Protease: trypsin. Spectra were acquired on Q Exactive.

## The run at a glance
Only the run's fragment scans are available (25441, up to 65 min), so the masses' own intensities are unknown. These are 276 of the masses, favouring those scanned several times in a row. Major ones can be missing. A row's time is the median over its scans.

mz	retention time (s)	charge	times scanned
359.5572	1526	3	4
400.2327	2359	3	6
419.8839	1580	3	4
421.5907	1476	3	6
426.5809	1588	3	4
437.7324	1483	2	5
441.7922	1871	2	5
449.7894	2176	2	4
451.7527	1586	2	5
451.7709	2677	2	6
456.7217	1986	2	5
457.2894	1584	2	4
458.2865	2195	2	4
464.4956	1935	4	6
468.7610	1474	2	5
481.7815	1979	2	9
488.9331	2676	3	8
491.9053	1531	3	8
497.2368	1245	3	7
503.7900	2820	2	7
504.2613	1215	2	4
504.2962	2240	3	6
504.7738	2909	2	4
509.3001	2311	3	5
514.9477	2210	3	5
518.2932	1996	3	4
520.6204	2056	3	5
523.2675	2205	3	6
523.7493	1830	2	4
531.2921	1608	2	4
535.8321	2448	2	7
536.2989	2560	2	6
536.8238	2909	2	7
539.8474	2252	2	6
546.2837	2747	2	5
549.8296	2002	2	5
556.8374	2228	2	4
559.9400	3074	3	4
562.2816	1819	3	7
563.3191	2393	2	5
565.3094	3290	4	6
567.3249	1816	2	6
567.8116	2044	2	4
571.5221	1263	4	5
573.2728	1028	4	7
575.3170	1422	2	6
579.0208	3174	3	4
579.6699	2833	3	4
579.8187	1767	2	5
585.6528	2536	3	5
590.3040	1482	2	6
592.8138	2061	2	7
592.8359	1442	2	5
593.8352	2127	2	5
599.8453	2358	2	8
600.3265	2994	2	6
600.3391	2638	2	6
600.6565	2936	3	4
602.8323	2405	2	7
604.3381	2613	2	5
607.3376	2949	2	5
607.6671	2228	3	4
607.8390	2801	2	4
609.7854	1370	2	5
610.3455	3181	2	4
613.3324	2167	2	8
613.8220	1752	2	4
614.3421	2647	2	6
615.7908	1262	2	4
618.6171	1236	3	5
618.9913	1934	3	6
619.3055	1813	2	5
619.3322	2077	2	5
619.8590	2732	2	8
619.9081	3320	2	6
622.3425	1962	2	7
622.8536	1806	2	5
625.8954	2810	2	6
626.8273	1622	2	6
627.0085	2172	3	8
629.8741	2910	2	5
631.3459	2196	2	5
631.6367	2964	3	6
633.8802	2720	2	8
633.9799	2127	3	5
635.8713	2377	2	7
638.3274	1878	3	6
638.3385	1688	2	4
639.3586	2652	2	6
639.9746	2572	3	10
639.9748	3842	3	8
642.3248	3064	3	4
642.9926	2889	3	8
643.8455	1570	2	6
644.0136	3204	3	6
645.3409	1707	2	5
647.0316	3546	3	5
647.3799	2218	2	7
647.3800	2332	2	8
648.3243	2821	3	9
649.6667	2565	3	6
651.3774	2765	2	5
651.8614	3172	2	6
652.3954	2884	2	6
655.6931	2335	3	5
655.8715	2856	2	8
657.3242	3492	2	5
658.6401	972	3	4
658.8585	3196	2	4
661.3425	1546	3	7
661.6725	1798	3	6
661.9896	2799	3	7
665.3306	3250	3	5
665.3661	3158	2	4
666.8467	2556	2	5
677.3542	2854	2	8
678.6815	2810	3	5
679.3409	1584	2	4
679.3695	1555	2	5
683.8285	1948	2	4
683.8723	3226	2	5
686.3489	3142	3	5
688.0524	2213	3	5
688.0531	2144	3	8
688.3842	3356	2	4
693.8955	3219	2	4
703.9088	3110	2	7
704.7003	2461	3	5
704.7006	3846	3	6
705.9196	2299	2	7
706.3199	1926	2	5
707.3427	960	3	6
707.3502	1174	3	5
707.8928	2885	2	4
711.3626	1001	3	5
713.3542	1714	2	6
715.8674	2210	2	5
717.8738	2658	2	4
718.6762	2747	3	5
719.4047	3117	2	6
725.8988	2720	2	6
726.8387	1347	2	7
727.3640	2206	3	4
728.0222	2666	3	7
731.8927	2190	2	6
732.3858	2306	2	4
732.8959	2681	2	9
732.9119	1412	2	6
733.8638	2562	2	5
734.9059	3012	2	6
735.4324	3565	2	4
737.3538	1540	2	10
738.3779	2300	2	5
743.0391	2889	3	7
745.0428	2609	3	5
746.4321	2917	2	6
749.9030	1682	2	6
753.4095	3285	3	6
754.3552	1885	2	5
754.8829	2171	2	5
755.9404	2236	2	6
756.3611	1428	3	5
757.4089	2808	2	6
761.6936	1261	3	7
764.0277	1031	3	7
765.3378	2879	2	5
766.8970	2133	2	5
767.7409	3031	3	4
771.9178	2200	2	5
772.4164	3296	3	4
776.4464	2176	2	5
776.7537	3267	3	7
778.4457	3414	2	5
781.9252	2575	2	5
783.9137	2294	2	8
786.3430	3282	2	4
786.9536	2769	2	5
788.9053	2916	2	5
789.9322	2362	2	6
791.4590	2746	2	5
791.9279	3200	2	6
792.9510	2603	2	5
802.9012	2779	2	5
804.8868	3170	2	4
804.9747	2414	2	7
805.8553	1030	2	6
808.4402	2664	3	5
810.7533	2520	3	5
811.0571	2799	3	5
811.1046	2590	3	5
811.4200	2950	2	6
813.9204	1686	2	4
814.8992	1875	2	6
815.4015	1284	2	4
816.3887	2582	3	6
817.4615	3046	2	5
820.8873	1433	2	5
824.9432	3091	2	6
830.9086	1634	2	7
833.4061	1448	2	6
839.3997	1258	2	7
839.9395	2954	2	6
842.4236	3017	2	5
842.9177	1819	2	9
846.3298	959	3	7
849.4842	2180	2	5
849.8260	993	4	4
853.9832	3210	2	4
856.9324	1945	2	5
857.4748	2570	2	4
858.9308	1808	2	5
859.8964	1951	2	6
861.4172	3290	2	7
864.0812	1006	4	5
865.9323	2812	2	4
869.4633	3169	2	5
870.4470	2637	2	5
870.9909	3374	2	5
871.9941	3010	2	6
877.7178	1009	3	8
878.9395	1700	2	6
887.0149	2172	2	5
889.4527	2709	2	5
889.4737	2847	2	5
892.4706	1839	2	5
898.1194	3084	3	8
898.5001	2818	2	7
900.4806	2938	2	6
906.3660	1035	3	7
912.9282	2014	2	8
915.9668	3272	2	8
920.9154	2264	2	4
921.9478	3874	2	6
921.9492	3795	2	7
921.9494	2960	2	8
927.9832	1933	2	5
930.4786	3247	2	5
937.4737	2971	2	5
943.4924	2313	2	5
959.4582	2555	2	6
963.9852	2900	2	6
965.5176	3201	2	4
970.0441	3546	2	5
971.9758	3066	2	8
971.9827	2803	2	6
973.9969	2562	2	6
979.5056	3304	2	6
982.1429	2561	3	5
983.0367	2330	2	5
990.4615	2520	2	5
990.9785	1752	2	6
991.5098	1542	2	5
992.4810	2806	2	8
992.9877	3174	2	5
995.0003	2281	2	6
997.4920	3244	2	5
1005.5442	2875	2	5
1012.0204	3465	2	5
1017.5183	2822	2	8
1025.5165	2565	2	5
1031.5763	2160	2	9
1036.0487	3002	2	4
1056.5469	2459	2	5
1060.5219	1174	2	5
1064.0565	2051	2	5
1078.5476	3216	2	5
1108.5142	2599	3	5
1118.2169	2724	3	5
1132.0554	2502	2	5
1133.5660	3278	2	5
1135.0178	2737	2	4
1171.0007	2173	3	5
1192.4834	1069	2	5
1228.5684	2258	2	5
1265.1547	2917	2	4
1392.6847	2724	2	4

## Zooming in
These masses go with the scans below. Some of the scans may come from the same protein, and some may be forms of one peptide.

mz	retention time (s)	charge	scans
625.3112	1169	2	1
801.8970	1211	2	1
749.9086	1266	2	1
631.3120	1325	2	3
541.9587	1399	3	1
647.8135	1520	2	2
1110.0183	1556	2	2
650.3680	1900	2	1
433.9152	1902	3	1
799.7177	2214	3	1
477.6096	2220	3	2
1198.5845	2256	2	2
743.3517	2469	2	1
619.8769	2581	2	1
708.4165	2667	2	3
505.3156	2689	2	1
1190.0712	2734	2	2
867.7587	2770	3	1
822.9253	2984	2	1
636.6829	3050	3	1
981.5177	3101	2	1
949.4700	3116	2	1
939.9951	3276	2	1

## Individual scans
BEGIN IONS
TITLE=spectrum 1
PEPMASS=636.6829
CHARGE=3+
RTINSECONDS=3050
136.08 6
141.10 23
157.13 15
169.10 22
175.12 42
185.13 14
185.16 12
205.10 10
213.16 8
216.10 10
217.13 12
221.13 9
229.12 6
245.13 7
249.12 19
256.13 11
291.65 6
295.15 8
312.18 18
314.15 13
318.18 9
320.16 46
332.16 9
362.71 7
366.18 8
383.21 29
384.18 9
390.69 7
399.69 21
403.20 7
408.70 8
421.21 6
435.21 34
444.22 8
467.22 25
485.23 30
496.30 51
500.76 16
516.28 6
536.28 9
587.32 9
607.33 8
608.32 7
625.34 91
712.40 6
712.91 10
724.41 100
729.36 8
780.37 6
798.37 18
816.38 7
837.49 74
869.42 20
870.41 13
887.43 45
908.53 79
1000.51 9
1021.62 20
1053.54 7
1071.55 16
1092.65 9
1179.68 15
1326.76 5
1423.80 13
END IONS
Fragment annotation:
141.10  a2
157.13  int(AL-CO)
169.10  b2
175.12  y1
185.13  int(AL)
185.16  int(LV-CO)
213.16  int(LV)
216.10  int(SQ)
217.13  int(PF-CO)
229.12  int(VE)
245.13  int(PF)
256.13  b3
295.15  y2-NH3
312.18  y2
314.15  int(PFS-H2O)
332.16  int(PFS)
362.71  y6²⁺
366.18  b4-H2O
383.21  y3
403.20  int(PFSA)
467.22  b5-H2O
485.23  b5
496.30  y4
516.28  int(PFSAL)
587.32  int(PFSALA)
607.33  y5-H2O
625.34  y5
724.41  y6
729.36  b7
798.37  b8-H2O
837.49  y7
869.42  b9-H2O
887.43  b9
908.53  y8
1000.51  b10
1021.62  y9
1053.54  b11-H2O
1071.55  b11
1092.65  y10
1179.68  y11
1326.76  y12
1423.80  y13
Hits:
#1 PASQTPFSALALVELAHR | 99%

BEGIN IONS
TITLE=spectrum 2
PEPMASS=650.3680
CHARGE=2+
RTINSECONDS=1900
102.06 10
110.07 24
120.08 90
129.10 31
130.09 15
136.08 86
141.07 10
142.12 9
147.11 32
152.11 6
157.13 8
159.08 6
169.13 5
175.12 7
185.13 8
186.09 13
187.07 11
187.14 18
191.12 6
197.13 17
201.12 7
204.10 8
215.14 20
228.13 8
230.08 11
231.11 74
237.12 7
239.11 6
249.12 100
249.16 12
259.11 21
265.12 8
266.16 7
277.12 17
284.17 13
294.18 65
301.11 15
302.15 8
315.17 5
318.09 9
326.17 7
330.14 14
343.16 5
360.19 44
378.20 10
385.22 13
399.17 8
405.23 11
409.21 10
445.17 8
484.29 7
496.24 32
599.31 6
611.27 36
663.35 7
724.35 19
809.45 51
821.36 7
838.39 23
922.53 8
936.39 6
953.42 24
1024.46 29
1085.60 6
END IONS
Fragment annotation:
110.07  imm. H
129.10  y1-H2O
130.09  y1-NH3
136.08  imm. Y
147.11  y1
187.14  a2
197.13  b2-H2O
215.14  b2
266.16  y2-H2O
284.17  y2
326.17  int(PLD)
360.19  b3-H2O
378.20  b3
385.22  y3
405.23  y7²⁺
484.29  y4
599.31  y5
663.35  int(PLDVTH)
809.45  y7
922.53  y8
1085.60  y9
Hits:
#1 LTYLPLDVTHK | 99%
Likely interfering peptide: EFADNLDSDFK [z=2] - b2 277.12, y2 294.18, y3 409.21, y4 496.24, y5 611.27, y6 724.35, y7 838.39, y8 953.42, y9 1024.46

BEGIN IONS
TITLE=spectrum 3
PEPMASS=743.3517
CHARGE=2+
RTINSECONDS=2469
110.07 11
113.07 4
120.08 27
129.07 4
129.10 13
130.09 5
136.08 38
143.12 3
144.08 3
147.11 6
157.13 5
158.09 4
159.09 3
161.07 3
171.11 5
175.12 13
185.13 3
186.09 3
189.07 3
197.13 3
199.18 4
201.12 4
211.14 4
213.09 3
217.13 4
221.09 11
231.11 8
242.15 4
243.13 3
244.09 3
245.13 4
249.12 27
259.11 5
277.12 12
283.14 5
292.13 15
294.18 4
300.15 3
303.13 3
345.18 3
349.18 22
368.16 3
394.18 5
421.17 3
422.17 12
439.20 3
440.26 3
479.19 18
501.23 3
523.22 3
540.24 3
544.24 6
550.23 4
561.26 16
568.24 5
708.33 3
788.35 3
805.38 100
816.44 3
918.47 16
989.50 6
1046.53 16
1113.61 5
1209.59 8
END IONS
Fragment annotation:
120.08  imm. F
129.07  int(GA)
136.08  imm. Y
157.13  int(AL-CO)
158.09  y1-NH3
175.12  y1
185.13  int(AL)
211.14  int(LP)
213.09  int(PD)
221.09  int(YG)
242.15  int(GAL)
245.13  y2-NH3
249.12  a2
259.11  b2-H2O
277.12  b2
292.13  int(YGA)
349.18  y3
368.16  int(FYG)
422.17  b3-H2O
439.20  int(FYGA)
479.19  b4-H2O
540.24  a5
544.24  y5-NH3
550.23  b5-H2O
561.26  y5
568.24  b5
708.33  y6
788.35  y7-NH3
805.38  y7
918.47  y8
989.50  y9
1046.53  y10
1209.59  y11
Hits:
#1 EFYGALPFPDSSR | 99%

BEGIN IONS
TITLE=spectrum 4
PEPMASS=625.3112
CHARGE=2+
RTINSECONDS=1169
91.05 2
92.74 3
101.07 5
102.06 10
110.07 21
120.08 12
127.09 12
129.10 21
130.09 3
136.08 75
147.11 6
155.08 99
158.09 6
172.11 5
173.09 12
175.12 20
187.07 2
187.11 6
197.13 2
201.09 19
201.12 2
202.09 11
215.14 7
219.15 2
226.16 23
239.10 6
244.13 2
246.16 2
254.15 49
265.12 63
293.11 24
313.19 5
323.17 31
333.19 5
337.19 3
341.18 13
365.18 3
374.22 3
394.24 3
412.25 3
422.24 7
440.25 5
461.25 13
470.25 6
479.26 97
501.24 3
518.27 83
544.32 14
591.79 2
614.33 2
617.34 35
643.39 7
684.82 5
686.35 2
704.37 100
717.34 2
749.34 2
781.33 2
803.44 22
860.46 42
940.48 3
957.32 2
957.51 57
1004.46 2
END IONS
Fragment annotation:
102.06  imm. E
127.09  int(PG-CO)
136.08  imm. Y
155.08  int(PG)
158.09  y1-NH3
175.12  y1
187.11  int(VS)
244.13  int(GVS)
254.15  int(PGV)
265.12  a2
293.11  b2
333.19  y3
341.18  int(PGVS)
440.25  int(PGVSV)
461.25  y5
470.25  y11-H2O²⁺
479.26  y11²⁺
501.24  y6-NH3
518.27  y6
617.34  y7
686.35  y8-H2O
704.37  y8
803.44  y9
860.46  y10
940.48  y11-NH3
957.51  y11
Hits:
#1 YEPGVSVGGAGTR | 99%

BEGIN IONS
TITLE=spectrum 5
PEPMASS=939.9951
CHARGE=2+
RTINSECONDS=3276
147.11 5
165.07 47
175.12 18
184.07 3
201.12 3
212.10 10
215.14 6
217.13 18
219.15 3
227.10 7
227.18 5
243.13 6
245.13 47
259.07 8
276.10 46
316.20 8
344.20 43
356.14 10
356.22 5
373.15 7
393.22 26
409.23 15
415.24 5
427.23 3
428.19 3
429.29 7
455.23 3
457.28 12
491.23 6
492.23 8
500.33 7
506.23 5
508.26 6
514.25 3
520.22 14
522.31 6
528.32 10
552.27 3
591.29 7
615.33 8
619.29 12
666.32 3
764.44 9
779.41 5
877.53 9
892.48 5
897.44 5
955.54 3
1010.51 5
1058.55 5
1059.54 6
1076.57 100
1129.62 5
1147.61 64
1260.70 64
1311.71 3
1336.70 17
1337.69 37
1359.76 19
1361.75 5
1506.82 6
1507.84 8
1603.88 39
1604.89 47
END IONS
Fragment annotation:
175.12  y1
201.12  int(SI)
212.10  b2-CH4SO
217.13  int(PF-CO)
227.18  int(IL)
245.13  int(PF)
259.07  b2-NH3
276.10  b2
344.20  int(PFV)
373.15  b3
393.22  y3
457.28  int(PFVI)
492.23  a4
508.26  y4
520.22  b4
528.32  int(PFVIA)
591.29  a5
619.29  b5
666.32  y6
779.41  y7
1058.55  y10-H2O
1059.54  y10-NH3
1076.57  y10
1147.61  y11
1260.70  y12
1359.76  y13
1506.82  y14
1507.84  y14 M+1
1603.88  y15
1604.89  y15 M+1
Hits:
#1 M[Oxidation]QPFVIAPSILSADFAR | 99%

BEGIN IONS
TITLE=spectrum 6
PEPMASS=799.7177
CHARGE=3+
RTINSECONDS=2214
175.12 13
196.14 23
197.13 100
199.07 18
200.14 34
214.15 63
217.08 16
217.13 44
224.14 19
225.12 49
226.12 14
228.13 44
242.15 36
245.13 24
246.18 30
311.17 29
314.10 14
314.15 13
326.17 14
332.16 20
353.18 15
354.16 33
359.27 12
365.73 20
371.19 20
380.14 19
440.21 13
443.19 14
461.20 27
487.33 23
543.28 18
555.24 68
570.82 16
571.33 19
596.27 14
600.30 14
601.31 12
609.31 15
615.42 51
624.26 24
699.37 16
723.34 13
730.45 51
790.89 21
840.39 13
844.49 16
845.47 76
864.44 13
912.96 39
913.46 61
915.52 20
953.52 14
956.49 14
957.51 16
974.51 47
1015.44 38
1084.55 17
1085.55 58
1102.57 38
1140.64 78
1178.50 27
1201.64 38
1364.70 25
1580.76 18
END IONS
Fragment annotation:
199.07  int(ES-H2O)
200.14  int(VQ-CO)
214.15  a2
217.08  int(ES)
217.13  int(PF-CO)
224.14  b2-H2O
225.12  b2-NH3
228.13  int(VQ)
242.15  b2
245.13  int(PF)
246.18  y2
314.15  int(PFS-H2O)
332.16  int(PFS)
353.18  b3-H2O
354.16  b3-NH3
359.27  y3
365.73  y7²⁺
371.19  b3
380.14  int(SEY)
440.21  b4-H2O
461.20  int(PFSE)
487.33  y5
543.28  y10-NH3²⁺
555.24  b5-H2O
615.42  y6
624.26  int(PFSEY)
730.45  y7
790.89  y14²⁺
845.47  y8
864.44  y15²⁺
912.96  y16²⁺
913.46  y16²⁺ M+1
956.49  y9-H2O
974.51  y9
1015.44  b9-H2O
1084.55  y10-H2O
1085.55  y10-NH3
1102.57  y10
1178.50  b10-H2O
1201.64  y11
1364.70  y12
1580.76  y14
Hits:
#1 QLESDPFSEYVQEN[Deamidated]DKGAIVK | 99%

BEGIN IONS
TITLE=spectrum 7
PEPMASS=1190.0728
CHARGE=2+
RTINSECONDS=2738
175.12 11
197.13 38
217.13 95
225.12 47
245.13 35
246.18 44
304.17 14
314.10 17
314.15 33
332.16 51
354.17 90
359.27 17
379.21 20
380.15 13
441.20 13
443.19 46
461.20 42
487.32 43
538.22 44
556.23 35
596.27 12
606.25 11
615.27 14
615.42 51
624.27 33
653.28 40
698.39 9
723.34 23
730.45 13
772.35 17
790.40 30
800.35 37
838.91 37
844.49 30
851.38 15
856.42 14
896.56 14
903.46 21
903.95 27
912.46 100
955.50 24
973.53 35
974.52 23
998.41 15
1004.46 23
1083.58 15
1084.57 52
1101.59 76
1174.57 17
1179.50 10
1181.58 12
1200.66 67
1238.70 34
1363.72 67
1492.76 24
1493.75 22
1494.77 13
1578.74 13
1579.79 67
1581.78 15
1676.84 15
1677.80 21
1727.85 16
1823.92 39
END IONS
Against scan 6, this peptide measures about 18.00 Da lighter. The peaks in common include that scan's y2, y3, y5, y6 and y7.
Fragment annotation:
197.13  a2
217.13  int(PF-CO)
225.12  b2
245.13  int(PF)
246.18  y2
314.15  int(PFS-H2O)
332.16  int(PFS)
354.17  b3
359.27  y3
380.15  int(SEY)
441.20  b4
461.20  int(PFSE)
487.32  y5
538.22  b5-H2O
556.23  b5
615.42  y6
624.27  int(PFSEY)
653.28  b6
723.34  int(PFSEYV)
730.45  y7
772.35  a7
790.40  y14²⁺
800.35  b7
844.49  y8
903.46  y16-H2O²⁺
903.95  y16-NH3²⁺
912.46  y16²⁺
973.53  y9
998.41  b9-H2O
1083.58  y10-H2O
1084.57  y10-NH3
1101.59  y10
1200.66  y11
1363.72  y12
1492.76  y13
1579.79  y14
1823.92  y16
Hits:
#1 [Gln->pyro-Glu]-QLESDPFSEYVQENDKGAIVK | 99%

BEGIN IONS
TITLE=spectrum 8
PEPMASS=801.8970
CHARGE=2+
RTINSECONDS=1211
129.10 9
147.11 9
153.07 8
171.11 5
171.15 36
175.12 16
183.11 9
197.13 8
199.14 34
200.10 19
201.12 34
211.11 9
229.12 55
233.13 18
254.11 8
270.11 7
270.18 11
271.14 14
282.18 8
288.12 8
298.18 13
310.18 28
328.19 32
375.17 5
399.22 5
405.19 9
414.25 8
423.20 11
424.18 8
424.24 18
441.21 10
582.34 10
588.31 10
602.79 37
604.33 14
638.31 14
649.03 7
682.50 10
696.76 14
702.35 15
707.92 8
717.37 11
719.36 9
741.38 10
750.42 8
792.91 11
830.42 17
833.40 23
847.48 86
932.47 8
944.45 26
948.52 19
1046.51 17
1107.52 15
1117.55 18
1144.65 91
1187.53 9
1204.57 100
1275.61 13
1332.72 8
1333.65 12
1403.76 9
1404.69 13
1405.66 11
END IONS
Fragment annotation:
175.12  y1
201.12  a2
211.11  b2-H2O
229.12  b2
270.18  int(VVA)
310.18  b3-H2O
328.19  b3
375.17  int(PYN)
399.22  b4
588.31  y5
602.79  y10²⁺
638.31  y11²⁺
702.35  y6
830.42  y7
944.45  y8
1107.52  y9
1187.53  y10-NH3
1204.57  y10
1275.61  y11
Hits:
#1 EVVAPYNQNGEQVR | 99%

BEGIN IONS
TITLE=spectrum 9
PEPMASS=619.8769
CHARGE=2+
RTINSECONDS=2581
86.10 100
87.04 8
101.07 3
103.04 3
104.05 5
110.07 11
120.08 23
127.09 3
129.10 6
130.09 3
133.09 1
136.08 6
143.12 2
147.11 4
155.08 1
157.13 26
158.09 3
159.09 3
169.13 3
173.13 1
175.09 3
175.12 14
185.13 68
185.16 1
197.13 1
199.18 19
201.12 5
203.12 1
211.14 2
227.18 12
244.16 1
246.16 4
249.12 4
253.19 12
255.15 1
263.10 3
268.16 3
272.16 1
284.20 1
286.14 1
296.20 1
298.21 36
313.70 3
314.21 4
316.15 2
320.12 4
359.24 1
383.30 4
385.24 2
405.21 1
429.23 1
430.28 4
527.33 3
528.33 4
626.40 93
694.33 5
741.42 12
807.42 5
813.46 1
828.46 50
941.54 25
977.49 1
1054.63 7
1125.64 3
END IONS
Fragment annotation:
86.10  imm. L/I
157.13  a2
158.09  y1-NH3
169.13  int(PV-CO)
173.13  int(LS-CO)
175.12  y1
185.13  b2
197.13  int(PV)
199.18  int(LL-CO)
201.12  int(LS)
227.18  int(LL)
246.16  y2
268.16  int(PVA)
284.20  int(VAL)
296.20  int(LLS-H2O)
298.21  b3
313.70  y6²⁺
314.21  int(LLS)
316.15  int(LSD)
359.24  y3
385.24  int(ALLS)
429.23  int(LLSD)
430.28  y4
626.40  y6
741.42  y7
828.46  y8
941.54  y9
1054.63  y10
Hits:
#1 LALLSDPVALAR | 99%

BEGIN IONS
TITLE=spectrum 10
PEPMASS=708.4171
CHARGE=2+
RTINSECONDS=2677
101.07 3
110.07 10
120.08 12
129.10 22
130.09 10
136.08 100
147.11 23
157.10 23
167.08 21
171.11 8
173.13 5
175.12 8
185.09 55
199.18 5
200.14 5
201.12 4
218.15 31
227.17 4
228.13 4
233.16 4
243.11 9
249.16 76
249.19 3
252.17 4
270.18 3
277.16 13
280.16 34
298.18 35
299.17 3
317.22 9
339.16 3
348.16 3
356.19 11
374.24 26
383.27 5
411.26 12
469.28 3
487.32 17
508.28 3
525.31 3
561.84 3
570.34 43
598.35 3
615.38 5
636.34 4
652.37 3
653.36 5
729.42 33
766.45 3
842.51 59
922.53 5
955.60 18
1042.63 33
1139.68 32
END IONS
Fragment annotation:
101.07  imm. Q
129.10  y1-H2O
130.09  y1-NH3
136.08  imm. Y
147.11  y1
157.10  int(GV)
167.08  int(PS-H2O)
171.11  int(IG)
185.09  int(PS)
199.18  int(IL-CO)
200.14  y2-H2O
201.12  y2-NH3
218.15  y2
227.17  int(IL)
228.13  int(LN)
243.11  int(NQ)
249.16  a2
270.18  int(IGV)
277.16  b2
280.16  int(PSI-H2O)
298.18  int(PSI)
299.17  int(QIG)
317.22  y3
348.16  int(YPS)
356.19  b3-H2O
374.24  y4
411.26  int(PSIL)
469.28  int(ILNQ)
487.32  y5
525.31  int(PSILN)
570.34  y11²⁺
598.35  y6-NH3
615.38  y6
653.36  int(PSILNQ)
729.42  y7
842.51  y8
955.60  y9
1042.63  y10
1139.68  y11
Hits:
#1 LYPSILNQIGVAK | 99%

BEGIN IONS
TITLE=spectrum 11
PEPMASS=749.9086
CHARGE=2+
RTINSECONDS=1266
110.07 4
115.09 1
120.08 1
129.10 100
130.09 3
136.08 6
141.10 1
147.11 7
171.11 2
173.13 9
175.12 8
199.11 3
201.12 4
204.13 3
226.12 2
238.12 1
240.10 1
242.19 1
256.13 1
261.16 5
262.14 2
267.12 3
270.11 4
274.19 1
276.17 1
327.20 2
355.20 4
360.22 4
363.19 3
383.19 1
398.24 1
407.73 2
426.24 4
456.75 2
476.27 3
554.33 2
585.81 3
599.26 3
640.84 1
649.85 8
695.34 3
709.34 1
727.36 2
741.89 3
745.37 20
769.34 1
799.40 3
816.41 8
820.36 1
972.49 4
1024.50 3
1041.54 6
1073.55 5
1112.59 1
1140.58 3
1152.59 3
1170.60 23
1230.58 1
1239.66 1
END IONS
Fragment annotation:
129.10  y1-H2O
130.09  y1-NH3
147.11  y1
173.13  a2
201.12  b2
226.12  int(APG)
238.12  int(PTG-H2O)
256.13  int(PTG)
262.14  y2
270.11  int(PGD)
327.20  int(KPT)
355.20  int(PTGV)
363.19  y3
383.19  int(PGDI)
426.24  int(PTGVA)
476.27  y4
585.81  y12²⁺
599.26  int(PGDITD)
640.84  y13-H2O²⁺
649.85  y13²⁺
727.36  y7-H2O
745.37  y7
816.41  y8
972.49  y10
1073.55  y11
1152.59  y12-H2O
1170.60  y12
Hits:
#1 SLKPTGVAPGDITDK | 99%

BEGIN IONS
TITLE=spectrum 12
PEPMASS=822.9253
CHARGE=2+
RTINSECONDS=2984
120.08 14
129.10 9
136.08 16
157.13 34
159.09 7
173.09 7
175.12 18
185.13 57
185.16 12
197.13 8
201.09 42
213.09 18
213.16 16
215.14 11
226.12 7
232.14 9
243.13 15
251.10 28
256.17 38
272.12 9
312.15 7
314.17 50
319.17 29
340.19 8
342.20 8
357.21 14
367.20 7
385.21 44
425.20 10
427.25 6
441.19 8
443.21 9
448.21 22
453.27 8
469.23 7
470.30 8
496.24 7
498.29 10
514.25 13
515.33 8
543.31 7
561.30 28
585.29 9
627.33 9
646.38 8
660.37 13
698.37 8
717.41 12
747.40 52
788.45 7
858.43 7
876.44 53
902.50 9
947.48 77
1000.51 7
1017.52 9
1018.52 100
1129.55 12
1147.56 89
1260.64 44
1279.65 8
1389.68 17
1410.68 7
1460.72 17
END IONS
Fragment annotation:
157.13  a2
173.09  int(AE-CO)
175.12  y1
185.13  b2
185.16  int(VL-CO)
201.09  int(AE)
213.16  int(VL)
215.14  int(EL-CO)
232.14  y2
243.13  int(EL)
256.17  b3
272.12  int(EAA)
314.17  int(LAE)
319.17  y3
342.20  int(VLE)
357.21  a4
367.20  b4-H2O
385.21  b4
427.25  int(LAEL)
443.21  int(AELE)
448.21  y4
470.30  a5
498.29  b5
561.30  y5
627.33  b6
660.37  y6
698.37  b7
747.40  y7
858.43  y8-H2O
876.44  y8
947.48  y9
1000.51  y10-H2O
1018.52  y10
1129.55  y11-H2O
1147.56  y11
1260.64  y12
1389.68  y13
1460.72  y14
Hits:
#1 ALAELEAAESVLESGR | 99%

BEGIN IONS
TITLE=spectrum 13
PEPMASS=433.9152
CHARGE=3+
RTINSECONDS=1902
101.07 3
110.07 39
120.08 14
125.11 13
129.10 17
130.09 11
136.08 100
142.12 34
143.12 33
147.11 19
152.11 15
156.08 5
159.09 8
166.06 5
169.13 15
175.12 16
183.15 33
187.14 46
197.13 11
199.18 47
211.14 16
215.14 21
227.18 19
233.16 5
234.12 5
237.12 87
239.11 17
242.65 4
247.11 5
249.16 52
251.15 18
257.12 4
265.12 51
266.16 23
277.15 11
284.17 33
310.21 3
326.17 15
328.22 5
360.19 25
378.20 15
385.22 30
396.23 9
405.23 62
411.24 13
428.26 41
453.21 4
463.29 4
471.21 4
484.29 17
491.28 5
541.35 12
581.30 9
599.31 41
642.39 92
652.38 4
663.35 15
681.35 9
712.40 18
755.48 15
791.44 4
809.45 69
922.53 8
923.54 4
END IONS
Same neutral mass as scan 2, in a different charge state and at about the same time. Shared peaks include scan 2's y1, y2, y3, y4, y5, y7, y7²⁺ and y8.
Fragment annotation:
110.07  imm. H
129.10  y1-H2O
130.09  y1-NH3
136.08  imm. Y
147.11  y1
183.15  int(LP-CO)
187.14  a2
197.13  b2-H2O
211.14  int(LP)
215.14  b2
237.12  int(TY-CO)
239.11  int(TH)
242.65  y4²⁺
247.11  int(TY-H2O)
249.16  int(YL-CO)
265.12  int(TY)
266.16  y2-H2O
277.15  int(YL)
284.17  y2
326.17  int(PLD)
360.19  b3-H2O
378.20  b3
385.22  y3
396.23  y7-H2O²⁺
405.23  y7²⁺
453.21  int(DVTH)
463.29  a4
484.29  y4
491.28  b4
581.30  y5-H2O
599.31  y5
663.35  int(PLDVTH)
712.40  y6
791.44  y7-H2O
809.45  y7
922.53  y8
Hits:
#1 LTYLPLDVTHK | 99%

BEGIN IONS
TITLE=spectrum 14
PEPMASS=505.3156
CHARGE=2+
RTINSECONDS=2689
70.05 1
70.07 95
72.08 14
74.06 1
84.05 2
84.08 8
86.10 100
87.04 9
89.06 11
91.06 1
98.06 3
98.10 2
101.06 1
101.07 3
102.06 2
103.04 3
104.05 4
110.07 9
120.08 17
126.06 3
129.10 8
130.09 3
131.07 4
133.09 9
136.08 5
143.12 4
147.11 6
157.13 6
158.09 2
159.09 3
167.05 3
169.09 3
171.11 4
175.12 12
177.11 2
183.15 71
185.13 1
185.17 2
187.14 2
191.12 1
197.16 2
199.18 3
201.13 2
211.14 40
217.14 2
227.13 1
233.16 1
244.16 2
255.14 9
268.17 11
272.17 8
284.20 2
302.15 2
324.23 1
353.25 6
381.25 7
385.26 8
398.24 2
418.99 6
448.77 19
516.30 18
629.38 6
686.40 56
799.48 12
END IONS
Fragment annotation:
70.07  imm. P
86.10  imm. L/I
104.05  imm. M
143.12  int(LG-CO)
158.09  y1-NH3
171.11  int(LG)
175.12  y1
183.15  a2
211.14  b2
255.14  y2-NH3
268.17  int(PLG)
272.17  y2
284.20  int(LGL)
302.15  int(GLM)
324.23  b3
353.25  a4
381.25  b4
385.26  y3
448.77  y8²⁺
516.30  y4
629.38  y5
686.40  y6
799.48  y7
Hits:
#1 LPLGLMLPR | 99%

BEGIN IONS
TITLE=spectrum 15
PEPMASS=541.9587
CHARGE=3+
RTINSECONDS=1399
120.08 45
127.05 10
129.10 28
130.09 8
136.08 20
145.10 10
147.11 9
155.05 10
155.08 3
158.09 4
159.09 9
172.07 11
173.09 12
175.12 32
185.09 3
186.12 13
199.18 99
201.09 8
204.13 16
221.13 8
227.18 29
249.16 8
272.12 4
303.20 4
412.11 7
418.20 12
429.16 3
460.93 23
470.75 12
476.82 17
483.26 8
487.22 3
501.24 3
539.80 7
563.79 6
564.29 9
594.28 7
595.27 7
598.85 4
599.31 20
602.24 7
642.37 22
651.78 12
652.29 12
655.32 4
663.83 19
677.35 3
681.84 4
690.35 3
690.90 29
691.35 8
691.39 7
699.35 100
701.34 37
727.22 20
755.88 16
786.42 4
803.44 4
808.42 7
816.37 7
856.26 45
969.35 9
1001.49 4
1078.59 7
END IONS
Fragment annotation:
158.09  y1-NH3
159.09  imm. W
175.12  y1
199.18  a2
227.18  b2
272.12  int(AEA)
470.75  y7²⁺
563.79  y8²⁺
599.31  y9²⁺
655.32  y10-NH3²⁺
663.83  y10²⁺
690.35  y11-H2O²⁺
699.35  y11²⁺
755.88  y12²⁺
786.42  y6-NH3
803.44  y6
Hits:
#1 LIAEAWHTEEIRR | 99%

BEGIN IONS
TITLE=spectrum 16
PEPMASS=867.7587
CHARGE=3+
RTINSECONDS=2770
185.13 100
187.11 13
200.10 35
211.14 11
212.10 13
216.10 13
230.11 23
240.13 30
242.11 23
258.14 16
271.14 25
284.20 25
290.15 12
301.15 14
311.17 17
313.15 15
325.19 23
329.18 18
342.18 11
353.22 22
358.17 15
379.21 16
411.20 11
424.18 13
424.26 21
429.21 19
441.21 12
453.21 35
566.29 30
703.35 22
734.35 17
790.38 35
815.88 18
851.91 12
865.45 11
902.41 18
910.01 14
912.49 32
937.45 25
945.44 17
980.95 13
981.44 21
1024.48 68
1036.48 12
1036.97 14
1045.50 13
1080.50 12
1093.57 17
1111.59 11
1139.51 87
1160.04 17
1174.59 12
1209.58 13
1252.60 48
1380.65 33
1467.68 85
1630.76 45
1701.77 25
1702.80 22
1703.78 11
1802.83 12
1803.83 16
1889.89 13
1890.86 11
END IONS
Fragment annotation:
185.13  b2
187.11  int(VS)
200.10  int(AQ)
212.10  int(SAA-H2O)
216.10  int(SQ)
230.11  int(SAA)
240.13  int(VSA-H2O)
258.14  int(VSA)
271.14  int(AAQ)
284.20  b3
290.15  y2
311.17  int(SQI-H2O)
329.18  int(SQI)
342.18  int(AAQA)
353.22  b4-H2O
358.17  int(SAAQ)
424.26  b5-H2O
453.21  y3
566.29  y4
703.35  y5
734.35  y12²⁺
790.38  y6
815.88  y13²⁺
937.45  y7
945.44  y16²⁺
980.95  y17²⁺
1024.48  y8
1036.48  y18-NH3²⁺
1080.50  y19²⁺
1139.51  y9
1252.60  y10
1380.65  y11
1467.68  y12
1630.76  y13
1701.77  y14
1802.83  y15
1803.83  y15 M+1
1889.89  y16
Hits:
#1 AIVSAAQASTAYSQIDSFSHLYDR | 99%

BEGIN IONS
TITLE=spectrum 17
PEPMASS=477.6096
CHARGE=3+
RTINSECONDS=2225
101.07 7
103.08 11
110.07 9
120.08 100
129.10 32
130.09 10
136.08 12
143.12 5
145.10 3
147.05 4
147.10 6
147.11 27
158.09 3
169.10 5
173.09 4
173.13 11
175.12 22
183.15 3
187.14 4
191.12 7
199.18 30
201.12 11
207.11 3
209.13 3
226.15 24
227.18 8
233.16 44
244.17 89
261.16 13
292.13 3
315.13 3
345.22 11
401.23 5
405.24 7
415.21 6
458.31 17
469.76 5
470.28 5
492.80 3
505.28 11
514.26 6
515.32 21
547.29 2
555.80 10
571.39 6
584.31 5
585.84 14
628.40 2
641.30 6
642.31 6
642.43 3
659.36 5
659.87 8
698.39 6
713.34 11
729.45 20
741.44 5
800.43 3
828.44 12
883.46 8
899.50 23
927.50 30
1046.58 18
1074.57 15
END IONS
Fragment annotation:
101.07  imm. Q
120.08  imm. F
129.10  y1-H2O
130.09  y1-NH3
147.11  y1
226.15  y2-H2O
233.16  a2
244.17  y2
261.16  b2
315.13  int(ADQ)
401.23  int(RPF)
492.80  y8²⁺
585.84  y10²⁺
659.36  y11²⁺
Hits:
#1 LFADQIRPFVPK | 90%

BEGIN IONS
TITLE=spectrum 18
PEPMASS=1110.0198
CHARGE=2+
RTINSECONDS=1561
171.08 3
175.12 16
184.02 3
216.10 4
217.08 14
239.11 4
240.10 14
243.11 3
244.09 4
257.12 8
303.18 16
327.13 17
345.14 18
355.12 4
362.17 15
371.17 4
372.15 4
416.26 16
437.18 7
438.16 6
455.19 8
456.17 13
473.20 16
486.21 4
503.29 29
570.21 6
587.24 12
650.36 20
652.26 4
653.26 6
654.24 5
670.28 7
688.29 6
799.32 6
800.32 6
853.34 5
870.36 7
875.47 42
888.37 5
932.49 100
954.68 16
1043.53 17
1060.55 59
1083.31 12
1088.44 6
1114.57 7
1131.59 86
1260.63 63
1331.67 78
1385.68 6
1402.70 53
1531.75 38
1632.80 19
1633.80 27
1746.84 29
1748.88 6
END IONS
Fragment annotation:
175.12  y1
216.10  int(NT)
217.08  b2
243.11  int(QN)
244.09  int(DQ)
257.12  int(QQ)
303.18  y2
327.13  b3-H2O
345.14  b3
371.17  int(QQN)
372.15  int(DQQ)
416.26  y3
455.19  b4-H2O
456.17  b4-NH3
473.20  b4
503.29  y4
570.21  b5-NH3
587.24  b5
650.36  y5
670.28  b6-H2O
688.29  b6
799.32  b7-H2O
870.36  b8-H2O
875.47  y7
888.37  b8
932.49  y8
1043.53  y9-NH3
1060.55  y9
1088.44  b10
1114.57  y10-NH3
1131.59  y10
1260.63  y11
1331.67  y12
1385.68  y13-NH3
1402.70  y13
1531.75  y14
1632.80  y15
1633.80  y15 M+1
1746.84  y16
Hits:
#1 TDQQNTEAAEAQGPQFSLQR | 99%

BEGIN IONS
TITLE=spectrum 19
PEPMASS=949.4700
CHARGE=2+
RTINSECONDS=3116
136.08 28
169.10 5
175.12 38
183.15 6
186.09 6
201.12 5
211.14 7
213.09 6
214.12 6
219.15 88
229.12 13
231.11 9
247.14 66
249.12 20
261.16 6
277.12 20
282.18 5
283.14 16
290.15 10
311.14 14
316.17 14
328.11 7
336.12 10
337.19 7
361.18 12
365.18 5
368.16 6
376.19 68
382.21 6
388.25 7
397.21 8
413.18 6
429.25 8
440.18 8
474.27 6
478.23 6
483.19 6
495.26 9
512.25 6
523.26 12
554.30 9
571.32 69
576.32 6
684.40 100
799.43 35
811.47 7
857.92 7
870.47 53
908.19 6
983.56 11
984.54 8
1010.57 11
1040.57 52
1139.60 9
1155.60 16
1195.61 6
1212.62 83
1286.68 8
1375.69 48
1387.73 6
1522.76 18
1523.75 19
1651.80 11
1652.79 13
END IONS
Fragment annotation:
136.08  imm. Y
175.12  y1
183.15  int(LP-CO)
201.12  int(VE-CO)
211.14  int(LP)
219.15  a2
229.12  int(VE)
247.14  b2
249.12  int(EF-CO)
277.12  int(EF)
282.18  int(PLA)
283.14  int(FY-CO)
290.15  y2
311.14  int(FY)
336.12  int(YGD)
361.18  y3
368.16  int(FYG)
376.19  b3
397.21  int(ADLP)
440.18  int(EFY)
474.27  y4
483.19  int(FYGD)
495.26  a4
523.26  b4
554.30  y5-NH3
571.32  y5
684.40  y6
799.43  y7
870.47  y8
983.56  y9
1040.57  y10
1155.60  y11
1212.62  y12
1375.69  y13
1522.76  y14
1523.75  y14 M+1
1651.80  y15
1652.79  y15 M+1
Hits:
#1 FVEFYGDGLADLPLADR | 99%

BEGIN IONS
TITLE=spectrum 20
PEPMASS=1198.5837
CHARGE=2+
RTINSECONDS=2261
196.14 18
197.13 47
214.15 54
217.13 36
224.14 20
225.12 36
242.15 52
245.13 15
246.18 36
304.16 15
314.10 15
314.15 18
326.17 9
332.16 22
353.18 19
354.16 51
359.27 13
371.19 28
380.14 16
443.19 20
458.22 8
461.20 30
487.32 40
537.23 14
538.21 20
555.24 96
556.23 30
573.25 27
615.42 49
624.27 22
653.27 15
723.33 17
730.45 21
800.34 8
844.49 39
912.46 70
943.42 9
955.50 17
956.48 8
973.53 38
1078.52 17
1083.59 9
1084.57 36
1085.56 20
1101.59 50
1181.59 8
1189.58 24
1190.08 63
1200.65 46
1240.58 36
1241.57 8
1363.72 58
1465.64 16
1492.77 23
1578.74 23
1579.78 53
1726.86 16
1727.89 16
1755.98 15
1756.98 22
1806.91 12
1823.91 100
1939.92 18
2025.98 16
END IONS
Relative to scan 6, this peptide measures about 0.98 Da lighter. The peaks in common include that scan's b2, b3, y2, y3, y5, y6 and y7. Shifted by that mass: scan 6's y8 to 844.49, y9 to 973.53, y10 to 1101.59, y11 to 1200.65, y12 to 1363.72.
Fragment annotation:
214.15  a2
217.13  int(PF-CO)
224.14  b2-H2O
225.12  b2-NH3
242.15  b2
245.13  int(PF)
246.18  y2
314.15  int(PFS-H2O)
332.16  int(PFS)
353.18  b3-H2O
354.16  b3-NH3
359.27  y3
371.19  b3
380.14  int(SEY)
458.22  b4
461.20  int(PFSE)
487.32  y5
555.24  b5-H2O
556.23  b5-NH3
573.25  b5
615.42  y6
624.27  int(PFSEY)
653.27  b6-NH3
723.33  int(PFSEYV)
730.45  y7
800.34  b7-NH3
844.49  y8
912.46  y16²⁺
973.53  y9
1083.59  y10-H2O
1084.57  y10-NH3
1101.59  y10
1189.58  p-H2O²⁺
1190.08  p-NH3²⁺
1200.65  y11
1363.72  y12
1492.77  y13
1579.78  y14
1726.86  y15
1806.91  y16-NH3
1823.91  y16
2025.98  y18
Hits:
#1 QLESDPFSEYVQENDKGAIVK | 99%

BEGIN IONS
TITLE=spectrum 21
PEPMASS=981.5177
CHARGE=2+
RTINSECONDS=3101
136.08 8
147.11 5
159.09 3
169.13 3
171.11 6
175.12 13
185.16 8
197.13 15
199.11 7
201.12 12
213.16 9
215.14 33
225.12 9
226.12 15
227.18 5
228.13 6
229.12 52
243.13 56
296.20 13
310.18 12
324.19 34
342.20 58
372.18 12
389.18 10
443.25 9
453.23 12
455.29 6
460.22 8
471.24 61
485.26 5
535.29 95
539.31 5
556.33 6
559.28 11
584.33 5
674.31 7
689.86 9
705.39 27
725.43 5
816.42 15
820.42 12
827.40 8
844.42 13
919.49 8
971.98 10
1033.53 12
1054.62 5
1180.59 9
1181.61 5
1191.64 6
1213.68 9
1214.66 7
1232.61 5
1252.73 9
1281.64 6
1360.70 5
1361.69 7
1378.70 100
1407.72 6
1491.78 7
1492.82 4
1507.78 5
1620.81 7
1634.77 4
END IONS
Fragment annotation:
136.08  imm. Y
147.11  y1
171.11  int(GL)
185.16  int(LV-CO)
199.11  int(PT)
201.12  int(VE-CO)
213.16  int(LV)
215.14  a2
225.12  b2-H2O
226.12  int(PQ)
229.12  int(VE)
243.13  b2
310.18  y2
324.19  b3-H2O
342.20  b3
389.18  int(PQY)
443.25  a4
453.23  b4-H2O
455.29  int(LVEI)
460.22  int(PTFN)
471.24  b4
535.29  y4
556.33  a5
559.28  int(PTFNV)
584.33  b5
674.31  int(PTFNVD)
689.86  y12²⁺
705.39  y6
820.42  y7
919.49  y8
1033.53  y9
1180.59  y10
1281.64  y11
1360.70  y12-H2O
1378.70  y12
1491.78  y13
Hits:
#1 ELVEIPTFNVDGLPQYK | 99%

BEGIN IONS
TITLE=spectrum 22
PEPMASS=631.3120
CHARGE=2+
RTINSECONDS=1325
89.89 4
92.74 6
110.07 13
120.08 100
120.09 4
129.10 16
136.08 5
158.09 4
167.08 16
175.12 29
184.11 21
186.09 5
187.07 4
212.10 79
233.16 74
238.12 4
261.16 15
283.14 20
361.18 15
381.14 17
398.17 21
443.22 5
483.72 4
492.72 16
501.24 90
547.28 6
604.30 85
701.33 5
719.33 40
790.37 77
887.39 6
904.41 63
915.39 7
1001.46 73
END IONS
Fragment annotation:
120.08  imm. F
158.09  y1-NH3
175.12  y1
184.11  int(PN-CO)
186.09  int(NA)
187.07  int(AD)
212.10  int(PN)
233.16  a2
261.16  b2
283.14  int(PNA)
361.18  y3
398.17  int(PNAD)
443.22  y4-NH3
492.72  y10-NH3²⁺
501.24  y10²⁺
547.28  y5
604.30  y6
701.33  y7-H2O
719.33  y7
790.37  y8
887.39  y9-NH3
904.41  y9
1001.46  y10
Hits:
#1 FLPNADGSVGQ[Deamidated]R | 98%

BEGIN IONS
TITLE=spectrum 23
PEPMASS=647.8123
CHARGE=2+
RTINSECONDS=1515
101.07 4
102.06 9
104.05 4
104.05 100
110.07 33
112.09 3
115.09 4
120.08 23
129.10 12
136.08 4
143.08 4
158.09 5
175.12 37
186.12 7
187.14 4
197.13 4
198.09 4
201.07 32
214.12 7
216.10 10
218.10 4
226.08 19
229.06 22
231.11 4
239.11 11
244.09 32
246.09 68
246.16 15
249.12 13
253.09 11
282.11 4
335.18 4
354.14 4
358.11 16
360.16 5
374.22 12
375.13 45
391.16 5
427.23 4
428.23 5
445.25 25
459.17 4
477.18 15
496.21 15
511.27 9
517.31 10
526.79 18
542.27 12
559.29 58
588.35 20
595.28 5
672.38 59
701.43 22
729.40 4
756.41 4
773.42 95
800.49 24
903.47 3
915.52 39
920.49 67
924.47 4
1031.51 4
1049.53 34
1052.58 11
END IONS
Fragment annotation: none made
Hits: unassigned

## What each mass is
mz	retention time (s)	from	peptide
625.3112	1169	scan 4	YEPGVSVGGAGTR
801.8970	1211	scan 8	EVVAPYNQNGEQVR
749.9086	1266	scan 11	SLKPTGVAPGDITDK
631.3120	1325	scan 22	FLPNADGSVGQ[Deamidated]R
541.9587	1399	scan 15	LIAEAWHTEEIRR
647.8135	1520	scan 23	unknown
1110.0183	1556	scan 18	TDQQNTEAAEAQGPQFSLQR
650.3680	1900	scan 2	LTYLPLDVTHK
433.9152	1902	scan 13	LTYLPLDVTHK
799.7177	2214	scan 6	QLESDPFSEYVQEN[Deamidated]DKGAIVK
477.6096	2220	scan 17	LFADQIRPFVPK
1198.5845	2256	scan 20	QLESDPFSEYVQENDKGAIVK
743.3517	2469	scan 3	EFYGALPFPDSSR
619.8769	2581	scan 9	LALLSDPVALAR
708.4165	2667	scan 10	LYPSILNQIGVAK
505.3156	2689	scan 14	LPLGLMLPR
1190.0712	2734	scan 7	[Gln->pyro-Glu]-QLESDPFSEYVQENDKGAIVK
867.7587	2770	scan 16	AIVSAAQASTAYSQIDSFSHLYDR
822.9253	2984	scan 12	ALAELEAAESVLESGR
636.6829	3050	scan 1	PASQTPFSALALVELAHR
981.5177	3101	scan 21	ELVEIPTFNVDGLPQYK
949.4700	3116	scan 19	FVEFYGDGLADLPLADR
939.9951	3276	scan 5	M[Oxidation]QPFVIAPSILSADFAR